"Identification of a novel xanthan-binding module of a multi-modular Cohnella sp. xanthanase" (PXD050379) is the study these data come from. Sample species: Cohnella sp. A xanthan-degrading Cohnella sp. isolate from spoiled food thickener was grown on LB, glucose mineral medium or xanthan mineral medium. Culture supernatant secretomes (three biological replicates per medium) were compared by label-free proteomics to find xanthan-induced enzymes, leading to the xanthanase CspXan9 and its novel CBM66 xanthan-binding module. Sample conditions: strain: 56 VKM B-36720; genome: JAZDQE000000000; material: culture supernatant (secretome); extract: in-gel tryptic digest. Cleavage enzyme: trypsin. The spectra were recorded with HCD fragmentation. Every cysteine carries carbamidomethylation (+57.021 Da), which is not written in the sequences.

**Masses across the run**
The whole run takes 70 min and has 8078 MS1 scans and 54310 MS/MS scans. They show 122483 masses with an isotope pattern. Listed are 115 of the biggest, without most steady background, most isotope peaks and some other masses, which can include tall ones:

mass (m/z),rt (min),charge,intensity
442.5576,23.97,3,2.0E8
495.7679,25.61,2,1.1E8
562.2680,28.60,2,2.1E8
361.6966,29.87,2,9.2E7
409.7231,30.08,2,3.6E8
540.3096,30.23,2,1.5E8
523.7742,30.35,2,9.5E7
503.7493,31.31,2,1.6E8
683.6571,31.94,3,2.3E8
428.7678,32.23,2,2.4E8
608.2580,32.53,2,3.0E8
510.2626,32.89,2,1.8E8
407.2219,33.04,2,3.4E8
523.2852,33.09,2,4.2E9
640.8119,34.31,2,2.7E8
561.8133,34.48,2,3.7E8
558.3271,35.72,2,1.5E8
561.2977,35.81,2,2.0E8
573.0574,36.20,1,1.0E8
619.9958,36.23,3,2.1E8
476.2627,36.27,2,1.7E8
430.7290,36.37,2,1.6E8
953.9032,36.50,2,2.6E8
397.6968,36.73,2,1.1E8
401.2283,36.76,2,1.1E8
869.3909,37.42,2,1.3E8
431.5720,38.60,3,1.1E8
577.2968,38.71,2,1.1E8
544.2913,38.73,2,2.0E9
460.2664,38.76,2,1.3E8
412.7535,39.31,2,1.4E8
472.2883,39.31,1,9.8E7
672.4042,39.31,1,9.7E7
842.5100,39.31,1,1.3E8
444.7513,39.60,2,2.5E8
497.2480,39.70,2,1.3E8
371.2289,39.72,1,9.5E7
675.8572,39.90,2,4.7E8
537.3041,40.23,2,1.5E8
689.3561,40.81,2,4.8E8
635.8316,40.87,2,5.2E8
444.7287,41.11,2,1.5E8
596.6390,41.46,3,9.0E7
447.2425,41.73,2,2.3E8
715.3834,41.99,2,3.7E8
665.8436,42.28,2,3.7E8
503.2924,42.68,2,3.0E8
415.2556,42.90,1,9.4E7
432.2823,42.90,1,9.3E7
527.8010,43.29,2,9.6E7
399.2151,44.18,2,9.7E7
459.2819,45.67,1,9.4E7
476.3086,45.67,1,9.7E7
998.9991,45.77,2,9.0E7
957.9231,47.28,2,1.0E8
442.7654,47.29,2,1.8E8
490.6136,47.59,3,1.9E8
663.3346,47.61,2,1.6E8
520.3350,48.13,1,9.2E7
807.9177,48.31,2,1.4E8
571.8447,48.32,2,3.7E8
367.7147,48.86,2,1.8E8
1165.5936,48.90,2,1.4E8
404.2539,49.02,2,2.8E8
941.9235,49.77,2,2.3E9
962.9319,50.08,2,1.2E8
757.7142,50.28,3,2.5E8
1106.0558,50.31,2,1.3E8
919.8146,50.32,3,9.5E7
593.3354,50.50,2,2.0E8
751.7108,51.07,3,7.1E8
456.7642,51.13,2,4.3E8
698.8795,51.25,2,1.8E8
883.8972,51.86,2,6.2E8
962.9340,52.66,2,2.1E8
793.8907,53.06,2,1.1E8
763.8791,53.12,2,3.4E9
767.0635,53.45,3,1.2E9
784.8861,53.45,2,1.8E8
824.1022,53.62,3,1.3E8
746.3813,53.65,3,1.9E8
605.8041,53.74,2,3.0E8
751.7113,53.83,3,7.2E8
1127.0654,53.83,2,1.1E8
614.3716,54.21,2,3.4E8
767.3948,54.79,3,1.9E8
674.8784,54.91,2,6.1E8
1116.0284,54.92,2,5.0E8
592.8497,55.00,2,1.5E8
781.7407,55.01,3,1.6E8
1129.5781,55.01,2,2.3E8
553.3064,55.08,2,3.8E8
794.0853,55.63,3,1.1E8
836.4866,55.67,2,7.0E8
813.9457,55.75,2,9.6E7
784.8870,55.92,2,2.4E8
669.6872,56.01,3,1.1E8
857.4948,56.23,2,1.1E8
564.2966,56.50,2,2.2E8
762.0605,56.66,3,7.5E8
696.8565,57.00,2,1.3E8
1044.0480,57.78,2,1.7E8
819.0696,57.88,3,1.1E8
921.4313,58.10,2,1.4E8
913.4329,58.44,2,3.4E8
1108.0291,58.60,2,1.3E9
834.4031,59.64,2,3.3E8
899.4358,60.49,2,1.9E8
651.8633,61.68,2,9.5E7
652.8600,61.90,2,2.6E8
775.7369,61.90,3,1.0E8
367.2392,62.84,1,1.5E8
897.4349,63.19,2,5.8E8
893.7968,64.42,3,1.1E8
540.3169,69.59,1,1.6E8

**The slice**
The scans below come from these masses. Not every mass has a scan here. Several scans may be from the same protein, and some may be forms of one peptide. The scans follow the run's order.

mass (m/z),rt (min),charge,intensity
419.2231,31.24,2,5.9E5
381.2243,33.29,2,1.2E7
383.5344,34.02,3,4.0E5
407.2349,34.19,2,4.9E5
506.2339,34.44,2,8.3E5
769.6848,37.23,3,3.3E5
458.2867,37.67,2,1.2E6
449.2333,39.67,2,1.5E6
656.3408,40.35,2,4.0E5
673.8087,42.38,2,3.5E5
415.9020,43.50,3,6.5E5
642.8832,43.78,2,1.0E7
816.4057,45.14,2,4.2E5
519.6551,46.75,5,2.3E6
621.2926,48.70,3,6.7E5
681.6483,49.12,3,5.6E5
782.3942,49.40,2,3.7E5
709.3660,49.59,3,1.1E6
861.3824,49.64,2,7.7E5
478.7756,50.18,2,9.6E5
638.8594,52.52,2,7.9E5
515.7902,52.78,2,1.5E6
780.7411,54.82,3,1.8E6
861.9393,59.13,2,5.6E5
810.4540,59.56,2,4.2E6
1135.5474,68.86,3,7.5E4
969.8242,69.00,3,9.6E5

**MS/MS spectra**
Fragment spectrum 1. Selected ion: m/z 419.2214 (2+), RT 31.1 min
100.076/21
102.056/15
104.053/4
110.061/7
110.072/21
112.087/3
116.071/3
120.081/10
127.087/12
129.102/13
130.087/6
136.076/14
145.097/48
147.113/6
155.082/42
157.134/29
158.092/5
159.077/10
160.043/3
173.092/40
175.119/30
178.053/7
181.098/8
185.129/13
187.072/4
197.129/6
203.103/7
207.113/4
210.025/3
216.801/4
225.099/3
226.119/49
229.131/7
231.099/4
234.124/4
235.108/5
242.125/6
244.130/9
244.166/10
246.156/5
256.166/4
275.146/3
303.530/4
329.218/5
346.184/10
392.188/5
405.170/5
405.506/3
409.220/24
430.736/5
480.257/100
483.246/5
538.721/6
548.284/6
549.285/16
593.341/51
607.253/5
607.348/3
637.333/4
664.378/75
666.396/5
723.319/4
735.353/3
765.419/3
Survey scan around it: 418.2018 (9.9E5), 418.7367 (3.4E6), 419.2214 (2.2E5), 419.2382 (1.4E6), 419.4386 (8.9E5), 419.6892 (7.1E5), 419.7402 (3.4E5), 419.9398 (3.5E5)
Explained peaks: none made
Interpretation: not identified

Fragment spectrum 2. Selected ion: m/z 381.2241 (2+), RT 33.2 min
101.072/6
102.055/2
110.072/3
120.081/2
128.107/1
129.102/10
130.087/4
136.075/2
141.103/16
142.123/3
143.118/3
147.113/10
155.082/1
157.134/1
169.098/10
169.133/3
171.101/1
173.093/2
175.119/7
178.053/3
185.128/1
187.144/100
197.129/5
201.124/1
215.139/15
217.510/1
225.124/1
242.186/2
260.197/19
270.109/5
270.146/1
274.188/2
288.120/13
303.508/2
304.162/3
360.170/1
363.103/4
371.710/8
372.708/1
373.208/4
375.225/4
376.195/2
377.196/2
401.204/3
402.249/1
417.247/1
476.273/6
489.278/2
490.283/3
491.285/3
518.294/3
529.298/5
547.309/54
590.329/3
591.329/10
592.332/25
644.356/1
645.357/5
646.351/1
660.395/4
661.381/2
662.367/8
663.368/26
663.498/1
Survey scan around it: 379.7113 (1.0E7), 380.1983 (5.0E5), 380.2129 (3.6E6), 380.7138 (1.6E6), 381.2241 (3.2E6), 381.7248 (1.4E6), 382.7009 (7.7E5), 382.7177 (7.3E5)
Explained peaks: 187.144 a(2), 547.309 y(5), 260.197 y(2), 215.139 b(2), 288.120 ATD internal, 129.102 y(1)-18, 147.113 y(1), 476.273 y(4), 270.109 ATD-18 internal, 197.129 b(2)-18, 529.298 y(5)-18, 375.225 y(3), 130.087 y(1)-17, 660.395 y(6), 401.204 LATD internal, 242.186 y(2)-18, 173.093 AT internal, 185.128 LA internal, 157.134 LA-28 internal, 372.708 p-17^2, 155.082 AT-18 internal
Interpretation: TLATDIK, probability 0.99

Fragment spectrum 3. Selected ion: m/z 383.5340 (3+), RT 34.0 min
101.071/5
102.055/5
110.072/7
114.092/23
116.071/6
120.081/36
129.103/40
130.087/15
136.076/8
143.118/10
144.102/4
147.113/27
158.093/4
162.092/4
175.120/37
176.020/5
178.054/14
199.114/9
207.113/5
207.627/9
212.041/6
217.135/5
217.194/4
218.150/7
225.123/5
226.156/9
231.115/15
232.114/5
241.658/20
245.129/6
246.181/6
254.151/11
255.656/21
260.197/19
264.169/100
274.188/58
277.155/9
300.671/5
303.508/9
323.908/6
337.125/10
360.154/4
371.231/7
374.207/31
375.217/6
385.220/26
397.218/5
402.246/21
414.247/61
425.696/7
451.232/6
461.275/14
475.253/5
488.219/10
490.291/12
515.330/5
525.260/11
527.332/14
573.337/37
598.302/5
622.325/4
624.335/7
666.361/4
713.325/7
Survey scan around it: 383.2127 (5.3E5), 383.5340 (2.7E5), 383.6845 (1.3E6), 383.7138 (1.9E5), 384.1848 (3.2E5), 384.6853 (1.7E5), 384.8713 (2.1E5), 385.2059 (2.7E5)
Explained peaks: 175.120 y(1), 120.081 imm(F), 525.260 y(8)^2, 425.696 y(6)^2, 713.325 y(5), 110.072 imm(H), 451.232 y(3), 102.055 imm(E), 598.302 y(4), 158.093 y(1)-17
Interpretation: VKAHDFFER, probability 0.90

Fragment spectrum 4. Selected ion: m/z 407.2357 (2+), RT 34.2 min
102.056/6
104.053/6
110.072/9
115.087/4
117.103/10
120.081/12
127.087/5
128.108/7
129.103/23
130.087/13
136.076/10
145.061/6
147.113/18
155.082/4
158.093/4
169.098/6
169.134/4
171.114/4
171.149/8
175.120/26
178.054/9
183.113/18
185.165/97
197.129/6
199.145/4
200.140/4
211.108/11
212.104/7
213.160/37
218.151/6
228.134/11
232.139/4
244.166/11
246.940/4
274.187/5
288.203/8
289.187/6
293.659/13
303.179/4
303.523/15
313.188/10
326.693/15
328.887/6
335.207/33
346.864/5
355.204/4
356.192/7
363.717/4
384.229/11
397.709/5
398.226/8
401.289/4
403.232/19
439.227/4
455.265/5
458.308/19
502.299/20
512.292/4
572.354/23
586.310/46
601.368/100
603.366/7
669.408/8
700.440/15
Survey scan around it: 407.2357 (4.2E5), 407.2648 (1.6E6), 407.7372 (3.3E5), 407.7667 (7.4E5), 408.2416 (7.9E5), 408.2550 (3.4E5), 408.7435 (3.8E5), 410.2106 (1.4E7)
Explained peaks: 335.207 y(6)^2, 175.120 y(1), 572.354 y(5), 458.308 y(4), 326.693 y(6)-17^2, 288.203 y(2), 398.226 p-18^2, 669.408 y(6), 145.061 b(2), 158.093 y(1)-17, 363.717 y(7)^2, 401.289 y(3), 355.204 y(7)-17^2
Interpretation: SGPNGILR, probability 0.99

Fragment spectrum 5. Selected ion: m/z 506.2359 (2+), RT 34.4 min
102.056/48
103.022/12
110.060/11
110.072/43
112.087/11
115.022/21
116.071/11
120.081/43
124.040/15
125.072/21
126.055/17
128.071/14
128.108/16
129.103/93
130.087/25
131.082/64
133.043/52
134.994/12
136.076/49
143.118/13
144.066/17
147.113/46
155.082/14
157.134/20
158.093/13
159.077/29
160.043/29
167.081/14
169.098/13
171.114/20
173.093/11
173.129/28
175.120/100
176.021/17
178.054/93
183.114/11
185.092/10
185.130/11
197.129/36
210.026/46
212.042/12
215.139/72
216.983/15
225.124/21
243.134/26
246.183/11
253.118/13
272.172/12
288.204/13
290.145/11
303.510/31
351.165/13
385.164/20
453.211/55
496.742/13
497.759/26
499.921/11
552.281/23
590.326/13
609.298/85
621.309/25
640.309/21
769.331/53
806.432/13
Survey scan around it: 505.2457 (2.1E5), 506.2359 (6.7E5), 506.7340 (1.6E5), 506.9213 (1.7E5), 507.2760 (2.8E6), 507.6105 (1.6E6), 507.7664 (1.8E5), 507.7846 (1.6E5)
Explained peaks: 175.120 y(1), 609.298 y(5), 215.139 a(2), 453.211 y(3), 769.331 y(6), 133.043 imm(C(cam)), 136.076 imm(Y), 102.056 a(1), 243.134 b(2), 552.281 y(4), 225.124 b(2)-18, 385.164 y(6)^2, 158.093 y(1)-17, 112.087 imm(R-17), 290.145 y(2)
Interpretation: ELCGVYDR, probability 0.95

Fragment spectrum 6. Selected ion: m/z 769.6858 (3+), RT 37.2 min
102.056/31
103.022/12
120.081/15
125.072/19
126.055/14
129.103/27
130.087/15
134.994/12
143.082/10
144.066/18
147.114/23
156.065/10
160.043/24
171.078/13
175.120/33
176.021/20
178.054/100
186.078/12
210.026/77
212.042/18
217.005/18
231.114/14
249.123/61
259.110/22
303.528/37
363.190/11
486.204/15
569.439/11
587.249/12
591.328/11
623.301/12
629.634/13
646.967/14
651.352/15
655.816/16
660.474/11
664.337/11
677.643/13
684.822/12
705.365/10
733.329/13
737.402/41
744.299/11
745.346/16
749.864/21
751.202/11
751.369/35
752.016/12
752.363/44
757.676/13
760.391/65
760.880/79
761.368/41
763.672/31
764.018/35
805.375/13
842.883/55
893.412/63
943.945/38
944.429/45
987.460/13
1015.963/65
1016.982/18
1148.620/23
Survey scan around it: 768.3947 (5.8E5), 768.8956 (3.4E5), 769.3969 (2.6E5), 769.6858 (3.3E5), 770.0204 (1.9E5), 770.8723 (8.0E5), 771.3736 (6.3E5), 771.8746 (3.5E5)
Explained peaks: 1015.963 y(18)^2, 893.412 y(15)^2, 249.123 a(2), 842.883 y(14)^2, 943.945 y(16)^2, 764.018 p-17^3, 175.120 y(1), 763.672 p-18^3, 102.056 a(1), 259.110 b(2)-18, 749.864 y(12)^2, 655.816 y(10)^2, 120.081 imm(F), 651.352 y(5), 805.375 y(13)-18^2, 987.460 y(17)^2
Interpretation: EFGSTTGESTHEQHQSIFER, probability 0.90

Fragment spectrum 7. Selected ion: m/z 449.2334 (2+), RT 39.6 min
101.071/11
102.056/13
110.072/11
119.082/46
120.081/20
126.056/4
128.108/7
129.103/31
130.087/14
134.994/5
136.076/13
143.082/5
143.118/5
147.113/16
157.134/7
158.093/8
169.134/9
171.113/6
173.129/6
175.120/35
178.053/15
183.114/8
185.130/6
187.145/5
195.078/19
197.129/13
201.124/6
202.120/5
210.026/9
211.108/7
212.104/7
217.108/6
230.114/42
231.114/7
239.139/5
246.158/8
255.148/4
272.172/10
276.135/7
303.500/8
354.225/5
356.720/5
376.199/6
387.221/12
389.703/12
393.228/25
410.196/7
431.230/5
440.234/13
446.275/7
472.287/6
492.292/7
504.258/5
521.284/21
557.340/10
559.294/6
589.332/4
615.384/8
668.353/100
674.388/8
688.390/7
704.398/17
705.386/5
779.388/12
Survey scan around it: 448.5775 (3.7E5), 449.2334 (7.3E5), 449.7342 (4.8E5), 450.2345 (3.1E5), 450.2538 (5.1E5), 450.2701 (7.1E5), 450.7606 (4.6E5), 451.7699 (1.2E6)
Explained peaks: 668.353 y(5), 230.114 b(2), 175.120 y(1), 393.228 y(3), 521.284 y(4), 120.081 imm(F), 440.234 p-18^2, 779.388 y(6)-17, 101.071 imm(Q), 158.093 y(1)-17, 246.158 y(2), 212.104 b(2)-18, 376.199 y(3)-17, 202.120 a(2), 504.258 y(4)-17
Interpretation: TQFQFAR, probability 0.99

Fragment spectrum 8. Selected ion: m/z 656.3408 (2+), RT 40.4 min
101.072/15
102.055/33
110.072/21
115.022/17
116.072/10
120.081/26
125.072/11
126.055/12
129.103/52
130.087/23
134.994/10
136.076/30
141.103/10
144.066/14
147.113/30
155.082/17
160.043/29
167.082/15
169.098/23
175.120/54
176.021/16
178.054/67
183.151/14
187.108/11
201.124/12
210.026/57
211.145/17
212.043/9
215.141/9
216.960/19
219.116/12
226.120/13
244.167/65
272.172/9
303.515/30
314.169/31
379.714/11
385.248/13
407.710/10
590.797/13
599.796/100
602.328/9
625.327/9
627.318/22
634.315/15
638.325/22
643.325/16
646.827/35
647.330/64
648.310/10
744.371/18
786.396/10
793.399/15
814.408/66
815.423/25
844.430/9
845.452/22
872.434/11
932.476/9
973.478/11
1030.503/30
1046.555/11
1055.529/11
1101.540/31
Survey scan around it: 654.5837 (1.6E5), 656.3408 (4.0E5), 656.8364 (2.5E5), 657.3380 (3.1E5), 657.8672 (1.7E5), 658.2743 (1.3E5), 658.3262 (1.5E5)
Explained peaks: 599.796 y(11)^2, 647.330 p-18^2, 175.120 y(1), 1101.540 y(10), 136.076 imm(Y), 1030.503 y(9), 120.081 imm(F), 744.371 y(6), 211.145 b(2), 643.325 y(5), 101.072 imm(Q), 183.151 a(2), 590.797 y(11)-18^2, 226.120 PAG internal, 872.434 y(7), 973.478 y(8)
Interpretation: IPAGTQTGTYFR, probability 0.99

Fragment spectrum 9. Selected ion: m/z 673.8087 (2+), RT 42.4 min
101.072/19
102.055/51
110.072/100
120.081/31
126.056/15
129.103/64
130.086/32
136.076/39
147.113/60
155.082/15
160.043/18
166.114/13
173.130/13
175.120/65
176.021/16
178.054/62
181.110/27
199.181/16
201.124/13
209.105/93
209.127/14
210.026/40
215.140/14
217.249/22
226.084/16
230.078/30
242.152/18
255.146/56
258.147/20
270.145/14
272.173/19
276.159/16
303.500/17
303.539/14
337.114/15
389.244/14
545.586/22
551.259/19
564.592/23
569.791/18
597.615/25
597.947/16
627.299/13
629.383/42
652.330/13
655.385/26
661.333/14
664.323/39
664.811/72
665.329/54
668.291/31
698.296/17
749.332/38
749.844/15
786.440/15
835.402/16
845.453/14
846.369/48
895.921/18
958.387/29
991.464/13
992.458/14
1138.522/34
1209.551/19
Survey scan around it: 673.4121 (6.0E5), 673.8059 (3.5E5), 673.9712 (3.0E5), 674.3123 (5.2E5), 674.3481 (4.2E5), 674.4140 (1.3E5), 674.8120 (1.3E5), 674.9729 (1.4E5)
Explained peaks: 110.072 imm(H), 209.105 b(2), 664.811 p-18^2, 129.103 y(1)-18, 147.113 y(1), 102.055 imm(E), 1138.522 y(9), 130.086 y(1)-17, 958.387 b(8), 181.110 a(2), 258.147 y(2)-18, 1209.551 y(10), 698.296 b(6), 276.159 y(2), 835.402 y(6), 389.244 y(3)
Interpretation: HATSDWMEIEK, probability 0.99

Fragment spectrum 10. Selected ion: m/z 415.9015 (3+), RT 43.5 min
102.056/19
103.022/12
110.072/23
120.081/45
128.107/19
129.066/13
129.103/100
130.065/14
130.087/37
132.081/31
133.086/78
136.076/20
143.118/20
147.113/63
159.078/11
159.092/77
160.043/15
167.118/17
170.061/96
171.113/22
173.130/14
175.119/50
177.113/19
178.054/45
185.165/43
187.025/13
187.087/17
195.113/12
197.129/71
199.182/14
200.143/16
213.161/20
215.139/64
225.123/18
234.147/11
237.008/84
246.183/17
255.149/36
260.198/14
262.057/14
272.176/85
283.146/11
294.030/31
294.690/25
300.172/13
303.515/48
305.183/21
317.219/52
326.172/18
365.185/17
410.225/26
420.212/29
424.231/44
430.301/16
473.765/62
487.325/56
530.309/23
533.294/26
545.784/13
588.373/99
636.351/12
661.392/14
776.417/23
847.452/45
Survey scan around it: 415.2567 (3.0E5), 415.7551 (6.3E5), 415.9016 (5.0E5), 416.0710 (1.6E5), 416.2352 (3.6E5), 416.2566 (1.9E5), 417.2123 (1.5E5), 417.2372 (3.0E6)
Explained peaks: 129.103 y(1)-18, 272.176 a(2), 159.092 imm(W), 147.113 y(1), 473.765 y(9)^2, 847.452 y(8), 424.231 y(8)^2, 130.087 y(1)-17, 420.212 y(4), 533.294 y(5), 410.225 p-17^3, 530.309 y(10)^2, 776.417 y(7), 305.183 y(3), 661.392 y(6), 300.172 b(2), 234.147 y(2)
Interpretation: WIVADKLDASK, probability 0.99

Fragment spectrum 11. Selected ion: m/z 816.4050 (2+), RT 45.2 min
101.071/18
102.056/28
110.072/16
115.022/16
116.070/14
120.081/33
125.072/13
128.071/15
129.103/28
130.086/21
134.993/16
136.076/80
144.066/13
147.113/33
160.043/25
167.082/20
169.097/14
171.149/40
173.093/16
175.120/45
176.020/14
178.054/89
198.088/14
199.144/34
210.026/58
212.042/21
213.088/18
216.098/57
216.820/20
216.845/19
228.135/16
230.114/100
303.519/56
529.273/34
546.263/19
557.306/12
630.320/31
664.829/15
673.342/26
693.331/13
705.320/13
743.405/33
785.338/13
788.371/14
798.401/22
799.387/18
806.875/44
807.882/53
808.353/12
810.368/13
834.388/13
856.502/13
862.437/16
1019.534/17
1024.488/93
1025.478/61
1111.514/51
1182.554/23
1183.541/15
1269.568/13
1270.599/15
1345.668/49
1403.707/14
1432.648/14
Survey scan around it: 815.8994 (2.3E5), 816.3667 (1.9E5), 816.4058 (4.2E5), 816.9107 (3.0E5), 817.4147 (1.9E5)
Explained peaks: 1024.488 y(9), 136.076 imm(Y), 1111.514 y(10), 175.120 y(1), 171.149 a(2), 199.144 b(2), 120.081 imm(F), 102.056 imm(E), 1182.554 y(11), 546.263 y(5), 1432.648 y(13), 693.331 y(6)
Interpretation: VVYSASPAYFGENAR at M+1, probability 0.99

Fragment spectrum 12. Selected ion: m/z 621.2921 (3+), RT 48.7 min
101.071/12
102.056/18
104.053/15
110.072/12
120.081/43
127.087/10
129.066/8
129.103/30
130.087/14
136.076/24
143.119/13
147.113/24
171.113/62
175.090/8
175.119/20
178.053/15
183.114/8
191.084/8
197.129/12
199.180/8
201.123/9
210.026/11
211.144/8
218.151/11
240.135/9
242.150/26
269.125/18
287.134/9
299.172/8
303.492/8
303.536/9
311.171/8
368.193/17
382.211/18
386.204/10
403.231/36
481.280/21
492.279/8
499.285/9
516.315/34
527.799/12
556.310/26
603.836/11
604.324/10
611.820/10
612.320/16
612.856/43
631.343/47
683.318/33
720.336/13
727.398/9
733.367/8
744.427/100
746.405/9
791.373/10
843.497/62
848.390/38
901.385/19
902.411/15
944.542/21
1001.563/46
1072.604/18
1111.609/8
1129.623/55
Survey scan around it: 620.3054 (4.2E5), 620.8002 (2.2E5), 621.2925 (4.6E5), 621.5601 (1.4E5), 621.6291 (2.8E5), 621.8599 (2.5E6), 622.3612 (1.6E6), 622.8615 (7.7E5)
Explained peaks: 120.081 imm(F), 848.390 b(8), 683.318 y(7), 129.103 y(1)-18, 147.113 y(1), 136.076 imm(Y), 901.385 y(9), 269.125 b(2)-17, 102.056 imm(E), 104.053 imm(M), 130.087 y(1)-17, 720.336 b(6), 791.373 b(7)
Interpretation: RED[Methyl]SFAAGLSMGGYGAMK, probability 0.25; else RE[Methyl]DSFAAGLSMGGYGAMK, probability 0.05
The fragments leave the site open.

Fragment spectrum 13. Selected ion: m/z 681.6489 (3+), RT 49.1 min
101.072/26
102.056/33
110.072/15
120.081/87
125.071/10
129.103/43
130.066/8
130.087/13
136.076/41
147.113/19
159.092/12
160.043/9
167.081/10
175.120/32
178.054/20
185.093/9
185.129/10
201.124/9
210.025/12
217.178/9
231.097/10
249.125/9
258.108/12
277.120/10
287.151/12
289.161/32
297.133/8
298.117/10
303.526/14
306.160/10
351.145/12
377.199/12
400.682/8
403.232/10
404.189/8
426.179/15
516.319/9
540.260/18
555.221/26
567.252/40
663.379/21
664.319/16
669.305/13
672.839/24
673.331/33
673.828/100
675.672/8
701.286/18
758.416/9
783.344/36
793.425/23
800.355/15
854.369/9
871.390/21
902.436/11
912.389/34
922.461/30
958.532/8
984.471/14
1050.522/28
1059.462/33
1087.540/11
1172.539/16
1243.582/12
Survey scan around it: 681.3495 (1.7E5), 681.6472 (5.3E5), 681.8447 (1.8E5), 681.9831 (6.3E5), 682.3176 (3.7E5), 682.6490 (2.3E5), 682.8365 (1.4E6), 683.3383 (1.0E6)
Explained peaks: 120.081 imm(F), 136.076 imm(Y), 783.344 y(6), 912.389 y(7), 102.056 imm(E), 1059.462 y(8), 175.120 y(1), 871.390 b(8), 540.260 y(4), 701.286 b(6), 1172.539 y(9), 800.355 b(7), 984.471 b(9), 669.305 y(5), 351.145 b(6)^2, 1243.582 y(10), 377.199 y(3), 306.160 y(2), 854.369 b(8)-17, 400.682 b(7)^2
Interpretation: DKNDNNVALFENEYAMR, probability 0.99

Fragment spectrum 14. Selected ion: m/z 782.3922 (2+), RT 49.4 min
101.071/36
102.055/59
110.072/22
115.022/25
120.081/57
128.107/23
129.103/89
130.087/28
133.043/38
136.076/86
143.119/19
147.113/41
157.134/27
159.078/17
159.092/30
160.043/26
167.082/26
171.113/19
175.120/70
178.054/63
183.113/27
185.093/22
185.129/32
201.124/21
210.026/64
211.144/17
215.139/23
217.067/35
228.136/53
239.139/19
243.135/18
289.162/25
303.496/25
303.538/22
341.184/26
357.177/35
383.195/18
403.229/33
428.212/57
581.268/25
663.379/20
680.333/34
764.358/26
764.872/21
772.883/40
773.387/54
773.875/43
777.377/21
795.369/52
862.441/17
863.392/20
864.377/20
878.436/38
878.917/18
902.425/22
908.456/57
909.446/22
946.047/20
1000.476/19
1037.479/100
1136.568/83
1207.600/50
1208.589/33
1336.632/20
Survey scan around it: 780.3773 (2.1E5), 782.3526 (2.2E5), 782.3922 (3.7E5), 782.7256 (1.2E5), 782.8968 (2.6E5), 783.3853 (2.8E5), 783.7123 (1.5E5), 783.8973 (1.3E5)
Explained peaks: 1037.479 y(8), 136.076 imm(Y), 1136.568 y(9), 175.120 y(1), 102.055 imm(E), 428.212 b(5), 908.456 y(7), 773.387 p-18^2, 228.136 b(3), 795.369 y(6), 1207.600 y(10), 773.875 p-17^2, 101.071 a(2), 357.177 b(4), 680.333 y(5), 581.268 y(4), 289.162 y(2), 1336.632 y(11)
Interpretation: AGVEAVELDVYENR, probability 0.99

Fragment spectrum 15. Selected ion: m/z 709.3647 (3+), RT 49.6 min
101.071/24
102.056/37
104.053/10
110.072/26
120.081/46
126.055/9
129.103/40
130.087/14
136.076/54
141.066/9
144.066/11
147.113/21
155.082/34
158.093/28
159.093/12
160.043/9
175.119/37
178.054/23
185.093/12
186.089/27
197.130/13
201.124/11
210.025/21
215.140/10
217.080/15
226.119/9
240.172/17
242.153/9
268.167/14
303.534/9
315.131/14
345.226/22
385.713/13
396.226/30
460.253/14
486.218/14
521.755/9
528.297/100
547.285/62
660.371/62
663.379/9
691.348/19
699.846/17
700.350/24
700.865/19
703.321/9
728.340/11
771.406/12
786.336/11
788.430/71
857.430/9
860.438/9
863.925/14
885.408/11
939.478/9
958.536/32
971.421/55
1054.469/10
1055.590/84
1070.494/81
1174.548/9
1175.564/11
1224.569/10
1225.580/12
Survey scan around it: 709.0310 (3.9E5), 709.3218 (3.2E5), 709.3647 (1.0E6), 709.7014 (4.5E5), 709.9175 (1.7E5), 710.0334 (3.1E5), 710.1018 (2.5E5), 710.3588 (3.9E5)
Explained peaks: 528.297 y(10)^2, 1055.590 y(10), 1070.494 b(9), 788.430 y(7), 660.371 y(6), 547.285 y(5), 971.421 b(8), 136.076 imm(Y), 102.056 imm(E), 175.119 y(1), 155.082 PG internal, 958.536 y(9), 396.226 PGIQ internal, 158.093 a(2), 186.089 b(2), 110.072 imm(H), 101.071 imm(Q), 345.226 y(3), 486.218 b(8)^2, 268.167 PGI internal, 460.253 y(4), 315.131 b(3), 385.713 y(7)-18^2, 197.130 VP internal, 1225.580 b(11) 13C, 771.406 y(7)-17, 201.124 LS internal, 728.340 b(6), 1224.569 b(11), 242.153 IQ internal
Interpretation: NAEYLHNEVPGIQLSDAVR at M+1, probability 0.99

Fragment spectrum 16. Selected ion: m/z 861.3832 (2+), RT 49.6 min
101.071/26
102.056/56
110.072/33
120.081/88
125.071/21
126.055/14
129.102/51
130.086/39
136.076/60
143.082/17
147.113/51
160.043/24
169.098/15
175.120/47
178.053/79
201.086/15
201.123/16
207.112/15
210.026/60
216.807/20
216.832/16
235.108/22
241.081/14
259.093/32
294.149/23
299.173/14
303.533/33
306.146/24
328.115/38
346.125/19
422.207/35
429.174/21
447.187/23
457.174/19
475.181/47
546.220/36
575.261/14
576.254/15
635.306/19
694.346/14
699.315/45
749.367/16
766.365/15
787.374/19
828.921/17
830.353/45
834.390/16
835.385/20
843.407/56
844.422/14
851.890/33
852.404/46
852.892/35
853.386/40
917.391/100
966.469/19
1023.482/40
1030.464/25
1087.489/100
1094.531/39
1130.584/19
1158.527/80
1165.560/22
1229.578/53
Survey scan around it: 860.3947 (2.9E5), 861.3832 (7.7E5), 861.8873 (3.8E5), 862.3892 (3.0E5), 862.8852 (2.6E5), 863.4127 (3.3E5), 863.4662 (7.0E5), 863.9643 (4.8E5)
Explained peaks: 1087.489 y(11), 917.391 y(9), 120.081 imm(F), 1158.527 y(12), 136.076 imm(Y), 102.056 a(1), 1229.578 y(13), 129.102 y(1)-18, 147.113 y(1), 475.181 b(4)-18, 699.315 y(7), 830.353 y(8), 853.386 y(9)-64, 130.086 y(1)-17, 1094.531 y(12)-64, 328.115 b(3)-18, 546.220 b(5)-18, 422.207 y(4), 259.093 b(2), 1030.464 y(10), 306.146 SFA internal, 294.149 y(2), 235.108 SF internal, 787.374 b(8)-18, 966.469 y(10)-64, 346.125 b(3), 143.082 AA internal, 201.123 LS internal, 207.112 SF-28 internal, 241.081 b(2)-18
Interpretation: ED[Methyl]SFAAGLSMGGYGAM[Oxidation]K, probability 0.55; else E[Methyl]DSFAAGLSMGGYGAM[Oxidation]K, probability 0.35
The fragments leave the site open.

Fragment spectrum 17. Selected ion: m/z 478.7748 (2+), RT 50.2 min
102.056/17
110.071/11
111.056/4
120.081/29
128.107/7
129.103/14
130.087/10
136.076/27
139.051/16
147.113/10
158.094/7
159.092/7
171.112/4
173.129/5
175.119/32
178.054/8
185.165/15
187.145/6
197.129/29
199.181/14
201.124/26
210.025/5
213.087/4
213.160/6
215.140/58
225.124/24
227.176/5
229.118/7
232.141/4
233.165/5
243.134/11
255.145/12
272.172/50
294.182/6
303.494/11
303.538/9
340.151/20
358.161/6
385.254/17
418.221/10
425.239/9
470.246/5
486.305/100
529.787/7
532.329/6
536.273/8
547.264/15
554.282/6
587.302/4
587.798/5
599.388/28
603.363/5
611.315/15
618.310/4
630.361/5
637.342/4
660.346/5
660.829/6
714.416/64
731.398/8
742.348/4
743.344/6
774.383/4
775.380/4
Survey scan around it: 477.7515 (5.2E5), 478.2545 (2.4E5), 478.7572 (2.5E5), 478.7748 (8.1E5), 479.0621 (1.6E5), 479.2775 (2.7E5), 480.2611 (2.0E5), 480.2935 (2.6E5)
Explained peaks: 486.305 y(4), 714.416 y(6), 215.140 a(2), 272.172 y(2), 175.119 y(1), 599.388 y(5), 201.124 LD-28 internal, 225.124 b(2)-18, 340.151 b(3)-18, 102.056 a(1), 385.254 y(3), 255.145 y(2)-17, 243.134 b(2), 158.094 y(1)-17, 229.118 LD internal, 554.282 b(5)-18, 358.161 b(3)
Interpretation: ELDITIPR, probability 0.99

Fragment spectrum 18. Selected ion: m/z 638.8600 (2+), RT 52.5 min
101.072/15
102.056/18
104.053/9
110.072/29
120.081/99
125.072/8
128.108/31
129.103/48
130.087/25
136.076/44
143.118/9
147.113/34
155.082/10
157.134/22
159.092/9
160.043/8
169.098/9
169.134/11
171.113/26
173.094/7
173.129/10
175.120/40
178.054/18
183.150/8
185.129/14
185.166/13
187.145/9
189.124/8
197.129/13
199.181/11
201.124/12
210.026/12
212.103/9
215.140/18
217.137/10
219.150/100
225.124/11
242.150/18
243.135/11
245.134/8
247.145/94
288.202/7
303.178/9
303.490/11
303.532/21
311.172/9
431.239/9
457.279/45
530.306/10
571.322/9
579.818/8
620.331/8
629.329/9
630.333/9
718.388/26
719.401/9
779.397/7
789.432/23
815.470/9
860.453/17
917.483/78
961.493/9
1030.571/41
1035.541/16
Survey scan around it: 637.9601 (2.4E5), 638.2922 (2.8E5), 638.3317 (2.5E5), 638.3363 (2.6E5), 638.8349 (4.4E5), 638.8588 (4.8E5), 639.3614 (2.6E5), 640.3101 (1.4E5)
Explained peaks: 219.150 a(2), 120.081 imm(F), 247.145 b(2), 917.483 b(9), 129.103 y(1)-18, 457.279 y(4), 1030.571 y(10), 147.113 y(1), 171.113 IG internal, 718.388 y(6), 130.087 y(1)-17, 789.432 y(7), 242.150 IGA internal, 860.453 y(8), 571.322 y(5), 311.172 PNV internal, 143.118 IG-28 internal, 212.103 NP internal
Interpretation: FVIGAAFNPNVK, probability 0.99

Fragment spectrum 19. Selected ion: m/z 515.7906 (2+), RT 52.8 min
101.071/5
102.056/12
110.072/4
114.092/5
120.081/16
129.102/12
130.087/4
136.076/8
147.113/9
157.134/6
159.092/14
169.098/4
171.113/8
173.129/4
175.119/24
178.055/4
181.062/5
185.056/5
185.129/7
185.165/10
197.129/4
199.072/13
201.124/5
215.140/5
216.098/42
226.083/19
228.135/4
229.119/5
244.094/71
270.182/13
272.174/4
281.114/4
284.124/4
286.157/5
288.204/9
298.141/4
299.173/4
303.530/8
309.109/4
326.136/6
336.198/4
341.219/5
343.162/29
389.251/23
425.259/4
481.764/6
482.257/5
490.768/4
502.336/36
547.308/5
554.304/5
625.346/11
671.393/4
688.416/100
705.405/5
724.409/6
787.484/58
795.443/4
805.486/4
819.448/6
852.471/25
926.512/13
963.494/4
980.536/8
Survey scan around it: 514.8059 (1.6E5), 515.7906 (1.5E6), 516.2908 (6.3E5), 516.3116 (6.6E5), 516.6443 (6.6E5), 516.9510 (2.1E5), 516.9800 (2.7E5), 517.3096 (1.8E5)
Explained peaks: 688.416 y(5), 244.094 b(2), 787.484 y(6), 216.098 a(2), 502.336 y(4), 343.162 b(3), 175.119 y(1), 389.251 y(3), 226.083 b(2)-18, 159.092 imm(W), 102.056 imm(E), 288.204 y(2), 326.136 b(3)-17, 201.124 EV-28 internal, 229.119 EV internal, 215.140 LT internal, 286.157 VW internal, 197.129 LT-18 internal, 336.198 y(5)-17^2, 671.393 y(5)-17
Interpretation: NEVWLTLR, probability 0.99
Another precursor seems to contribute: IGVLALQGAVAEHIR [z=3] - 171.113 b(2), 270.182 b(3), 554.304 y(4), 625.346 y(5), 724.409 y(6), 852.471 y(8), 980.536 y(9)

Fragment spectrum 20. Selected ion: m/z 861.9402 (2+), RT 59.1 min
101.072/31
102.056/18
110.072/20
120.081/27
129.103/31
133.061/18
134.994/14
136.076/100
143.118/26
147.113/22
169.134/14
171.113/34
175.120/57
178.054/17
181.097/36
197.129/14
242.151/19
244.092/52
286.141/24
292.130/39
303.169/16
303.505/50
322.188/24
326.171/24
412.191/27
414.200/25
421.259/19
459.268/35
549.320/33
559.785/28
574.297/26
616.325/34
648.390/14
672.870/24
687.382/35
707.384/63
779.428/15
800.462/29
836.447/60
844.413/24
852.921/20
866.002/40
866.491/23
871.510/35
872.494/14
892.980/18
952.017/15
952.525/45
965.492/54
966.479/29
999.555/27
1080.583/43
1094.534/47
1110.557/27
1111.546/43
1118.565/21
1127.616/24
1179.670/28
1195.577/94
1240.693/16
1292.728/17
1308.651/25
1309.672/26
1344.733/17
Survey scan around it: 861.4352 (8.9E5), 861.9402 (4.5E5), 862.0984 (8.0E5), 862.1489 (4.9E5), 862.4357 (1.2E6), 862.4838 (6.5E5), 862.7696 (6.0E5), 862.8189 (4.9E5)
Explained peaks: 1195.577 y(10), 836.447 y(7), 175.120 y(1), 965.492 y(8), 1094.534 y(9), 171.113 b(2), 549.320 y(4), 101.072 imm(Q), 120.081 imm(F), 143.118 a(2), 414.200 b(4), 286.141 b(3), 322.188 y(2), 852.921 p-17^2, 421.259 y(3), 102.056 imm(E), 779.428 y(6), 648.390 y(5)
Interpretation: GLDQLTEEGMVQVFR at M+1, probability 0.99

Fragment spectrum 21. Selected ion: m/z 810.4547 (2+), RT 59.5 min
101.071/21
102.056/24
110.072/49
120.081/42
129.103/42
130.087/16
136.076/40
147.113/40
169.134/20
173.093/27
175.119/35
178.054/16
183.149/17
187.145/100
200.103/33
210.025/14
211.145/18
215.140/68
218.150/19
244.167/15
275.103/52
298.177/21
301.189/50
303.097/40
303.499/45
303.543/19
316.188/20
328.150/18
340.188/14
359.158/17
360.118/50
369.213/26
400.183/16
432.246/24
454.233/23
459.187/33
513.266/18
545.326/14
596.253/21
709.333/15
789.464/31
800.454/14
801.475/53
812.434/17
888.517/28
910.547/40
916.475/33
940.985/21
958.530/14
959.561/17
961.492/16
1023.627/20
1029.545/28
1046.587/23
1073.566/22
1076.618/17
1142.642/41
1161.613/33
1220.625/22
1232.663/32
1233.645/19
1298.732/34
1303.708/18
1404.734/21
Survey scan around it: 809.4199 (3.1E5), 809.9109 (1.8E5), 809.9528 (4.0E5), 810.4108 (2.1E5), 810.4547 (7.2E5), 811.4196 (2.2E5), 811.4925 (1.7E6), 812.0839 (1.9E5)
Explained peaks: 187.145 a(2), 215.140 b(2), 129.103 y(1)-18, 147.113 y(1), 1161.613 y(11), 1232.663 y(12), 789.464 y(7), 888.517 y(8), 1029.545 y(10)-17, 369.213 b(4)-18, 432.246 y(4), 1046.587 y(10), 298.177 b(3)-18, 1404.734 y(14), 316.188 b(3), 218.150 y(2), 1303.708 y(13), 959.561 y(9), 359.158 TAAD internal, 130.087 y(1)-17, 545.326 y(5)
Interpretation: TLTAADSAVMLIDVAK at M+1, probability 0.90

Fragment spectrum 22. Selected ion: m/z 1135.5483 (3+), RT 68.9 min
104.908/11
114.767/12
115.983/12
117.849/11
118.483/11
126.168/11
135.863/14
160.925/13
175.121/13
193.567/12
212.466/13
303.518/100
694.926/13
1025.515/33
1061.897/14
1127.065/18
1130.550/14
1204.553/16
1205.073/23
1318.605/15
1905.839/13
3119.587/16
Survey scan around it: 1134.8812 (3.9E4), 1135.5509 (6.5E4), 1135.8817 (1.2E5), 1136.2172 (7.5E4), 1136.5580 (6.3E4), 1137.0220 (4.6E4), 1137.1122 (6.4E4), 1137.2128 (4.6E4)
Explained peaks: none made
Interpretation: no reliable match

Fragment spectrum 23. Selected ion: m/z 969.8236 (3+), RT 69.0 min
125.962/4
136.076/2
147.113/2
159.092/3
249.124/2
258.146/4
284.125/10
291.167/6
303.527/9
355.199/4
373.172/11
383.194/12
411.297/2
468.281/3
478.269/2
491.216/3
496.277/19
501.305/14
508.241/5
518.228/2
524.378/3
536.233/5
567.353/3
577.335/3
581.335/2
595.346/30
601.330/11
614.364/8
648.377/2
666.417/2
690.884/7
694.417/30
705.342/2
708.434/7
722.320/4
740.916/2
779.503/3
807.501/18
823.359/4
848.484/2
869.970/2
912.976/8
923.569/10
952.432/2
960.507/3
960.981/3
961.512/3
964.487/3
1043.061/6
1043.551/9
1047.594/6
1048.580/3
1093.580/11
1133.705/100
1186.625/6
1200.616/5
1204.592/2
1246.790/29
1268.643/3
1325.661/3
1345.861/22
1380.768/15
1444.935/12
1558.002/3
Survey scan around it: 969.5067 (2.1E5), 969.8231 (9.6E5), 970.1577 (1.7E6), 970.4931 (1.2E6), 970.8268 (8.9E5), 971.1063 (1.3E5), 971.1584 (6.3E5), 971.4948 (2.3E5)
Explained peaks: 1380.768 y(13), 501.305 y(5), 1093.580 y(20)^2, 373.172 b(4), 690.884 y(13)^2, 1186.625 y(21)^2, 1043.061 y(19)^2, 291.167 y(3), 1047.594 y(10), 536.233 b(5), 508.241 a(5), 355.199 PISG internal, 258.146 b(3), 823.359 b(7), 722.320 b(6), 1325.661 y(23)^2, 159.092 imm(W), 960.507 y(18)-18^2, 136.076 imm(Y), 648.377 y(6), 147.113 y(1), 952.432 b(8)-18, 848.484 y(8), 518.228 b(5)-18
Interpretation: SGLDYWTFVSEELPHVAQSLFPISGK, probability 0.90

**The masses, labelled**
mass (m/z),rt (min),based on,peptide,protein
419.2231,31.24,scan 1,unknown,-
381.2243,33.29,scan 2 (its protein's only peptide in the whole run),TLATDIK,Extracellular solute-binding protein (A0ABT6TK42) (rests on one peptide)
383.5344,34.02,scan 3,VKAHDFFER,dnaJ
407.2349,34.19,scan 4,SGPNGILR,Bifunctional homocysteine S-methyltransferase/methylenetetrahydrofolate reductase (A0ABT6TKT3)
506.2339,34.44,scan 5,ELCGVYDR,prfC
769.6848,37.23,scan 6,EFGSTTGESTHEQHQSIFER,dnaJ
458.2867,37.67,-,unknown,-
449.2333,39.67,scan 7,TQFQFAR,prfC
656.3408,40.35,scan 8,IPAGTQTGTYFR,dnaJ
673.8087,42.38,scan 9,HATSDWMEIEK,prfC
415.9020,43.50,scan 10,WIVADKLDASK,prfC
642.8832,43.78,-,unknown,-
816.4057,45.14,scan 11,VVYSASPAYFGENAR at M+1,Bifunctional homocysteine S-methyltransferase/methylenetetrahydrofolate reductase (A0ABT6TKT3)
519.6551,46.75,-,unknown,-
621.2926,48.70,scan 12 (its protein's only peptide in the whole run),RED[Methyl]SFAAGLSMGGYGAMK (only a guess),"Alpha/beta hydrolase family protein (A0ABT6TLY1), if the peptide is right (rests on one peptide)"
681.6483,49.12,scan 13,DKNDNNVALFENEYAMR,prfC
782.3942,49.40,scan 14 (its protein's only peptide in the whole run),AGVEAVELDVYENR,cobA (rests on one peptide)
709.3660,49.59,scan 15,NAEYLHNEVPGIQLSDAVR at M+1,Bifunctional homocysteine S-methyltransferase/methylenetetrahydrofolate reductase (A0ABT6TKT3)
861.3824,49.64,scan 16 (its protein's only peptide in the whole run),ED[Methyl]SFAAGLSMGGYGAM[Oxidation]K (site uncertain),Alpha/beta hydrolase family protein (A0ABT6TLY1) (rests on one peptide)
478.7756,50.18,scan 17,ELDITIPR,dnaJ
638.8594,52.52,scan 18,FVIGAAFNPNVK,Bifunctional homocysteine S-methyltransferase/methylenetetrahydrofolate reductase (A0ABT6TKT3)
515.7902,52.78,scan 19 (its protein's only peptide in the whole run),NEVWLTLR,DUF4178 domain-containing protein (A0ABT6TV95) (rests on one peptide)
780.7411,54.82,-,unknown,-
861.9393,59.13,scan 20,GLDQLTEEGMVQVFR at M+1,prfC
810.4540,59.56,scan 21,TLTAADSAVMLIDVAK at M+1,prfC
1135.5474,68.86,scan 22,unknown,-
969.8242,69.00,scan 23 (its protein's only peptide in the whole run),SGLDYWTFVSEELPHVAQSLFPISGK,Alpha/beta hydrolase family protein (A0ABT6TLY1) (rests on one peptide)

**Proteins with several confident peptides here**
- Scans 3, 6, 8 and 17: 4 peptides of Chaperone protein DnaJ (dnaJ, A0ABT6TK62, Cohnella hashimotonis). These scans cover residues 131-138, 252-260, 295-306 and 345-364 of its 372 residues.
- Scans 4, 11, 15 and 18: 4 peptides of Bifunctional homocysteine S-methyltransferase/methylenetetrahydrofolate reductase (KB449_15690, A0ABT6TKT3, Cohnella hashimotonis). These scans cover residues 207-214, 243-257, 475-486 and 543-561 of its 637 residues.
- Scans 5, 7, 9, 10, 13, 20 and 21: 7 peptides of Peptide chain release factor 3 (prfC, A0ABT6TLQ7, Cohnella hashimotonis). These scans cover residues 57-67, 105-120, 181-188, 417-431, 469-486 and 496-512 of its 528 residues.
- Scans 16 and 23: 2 peptides of Alpha/beta hydrolase family protein (KB449_20020, A0ABT6TLY1, Cohnella hashimotonis). These scans cover residues 91-116 and 118-134 of its 264 residues. Scan 12 may belong here too.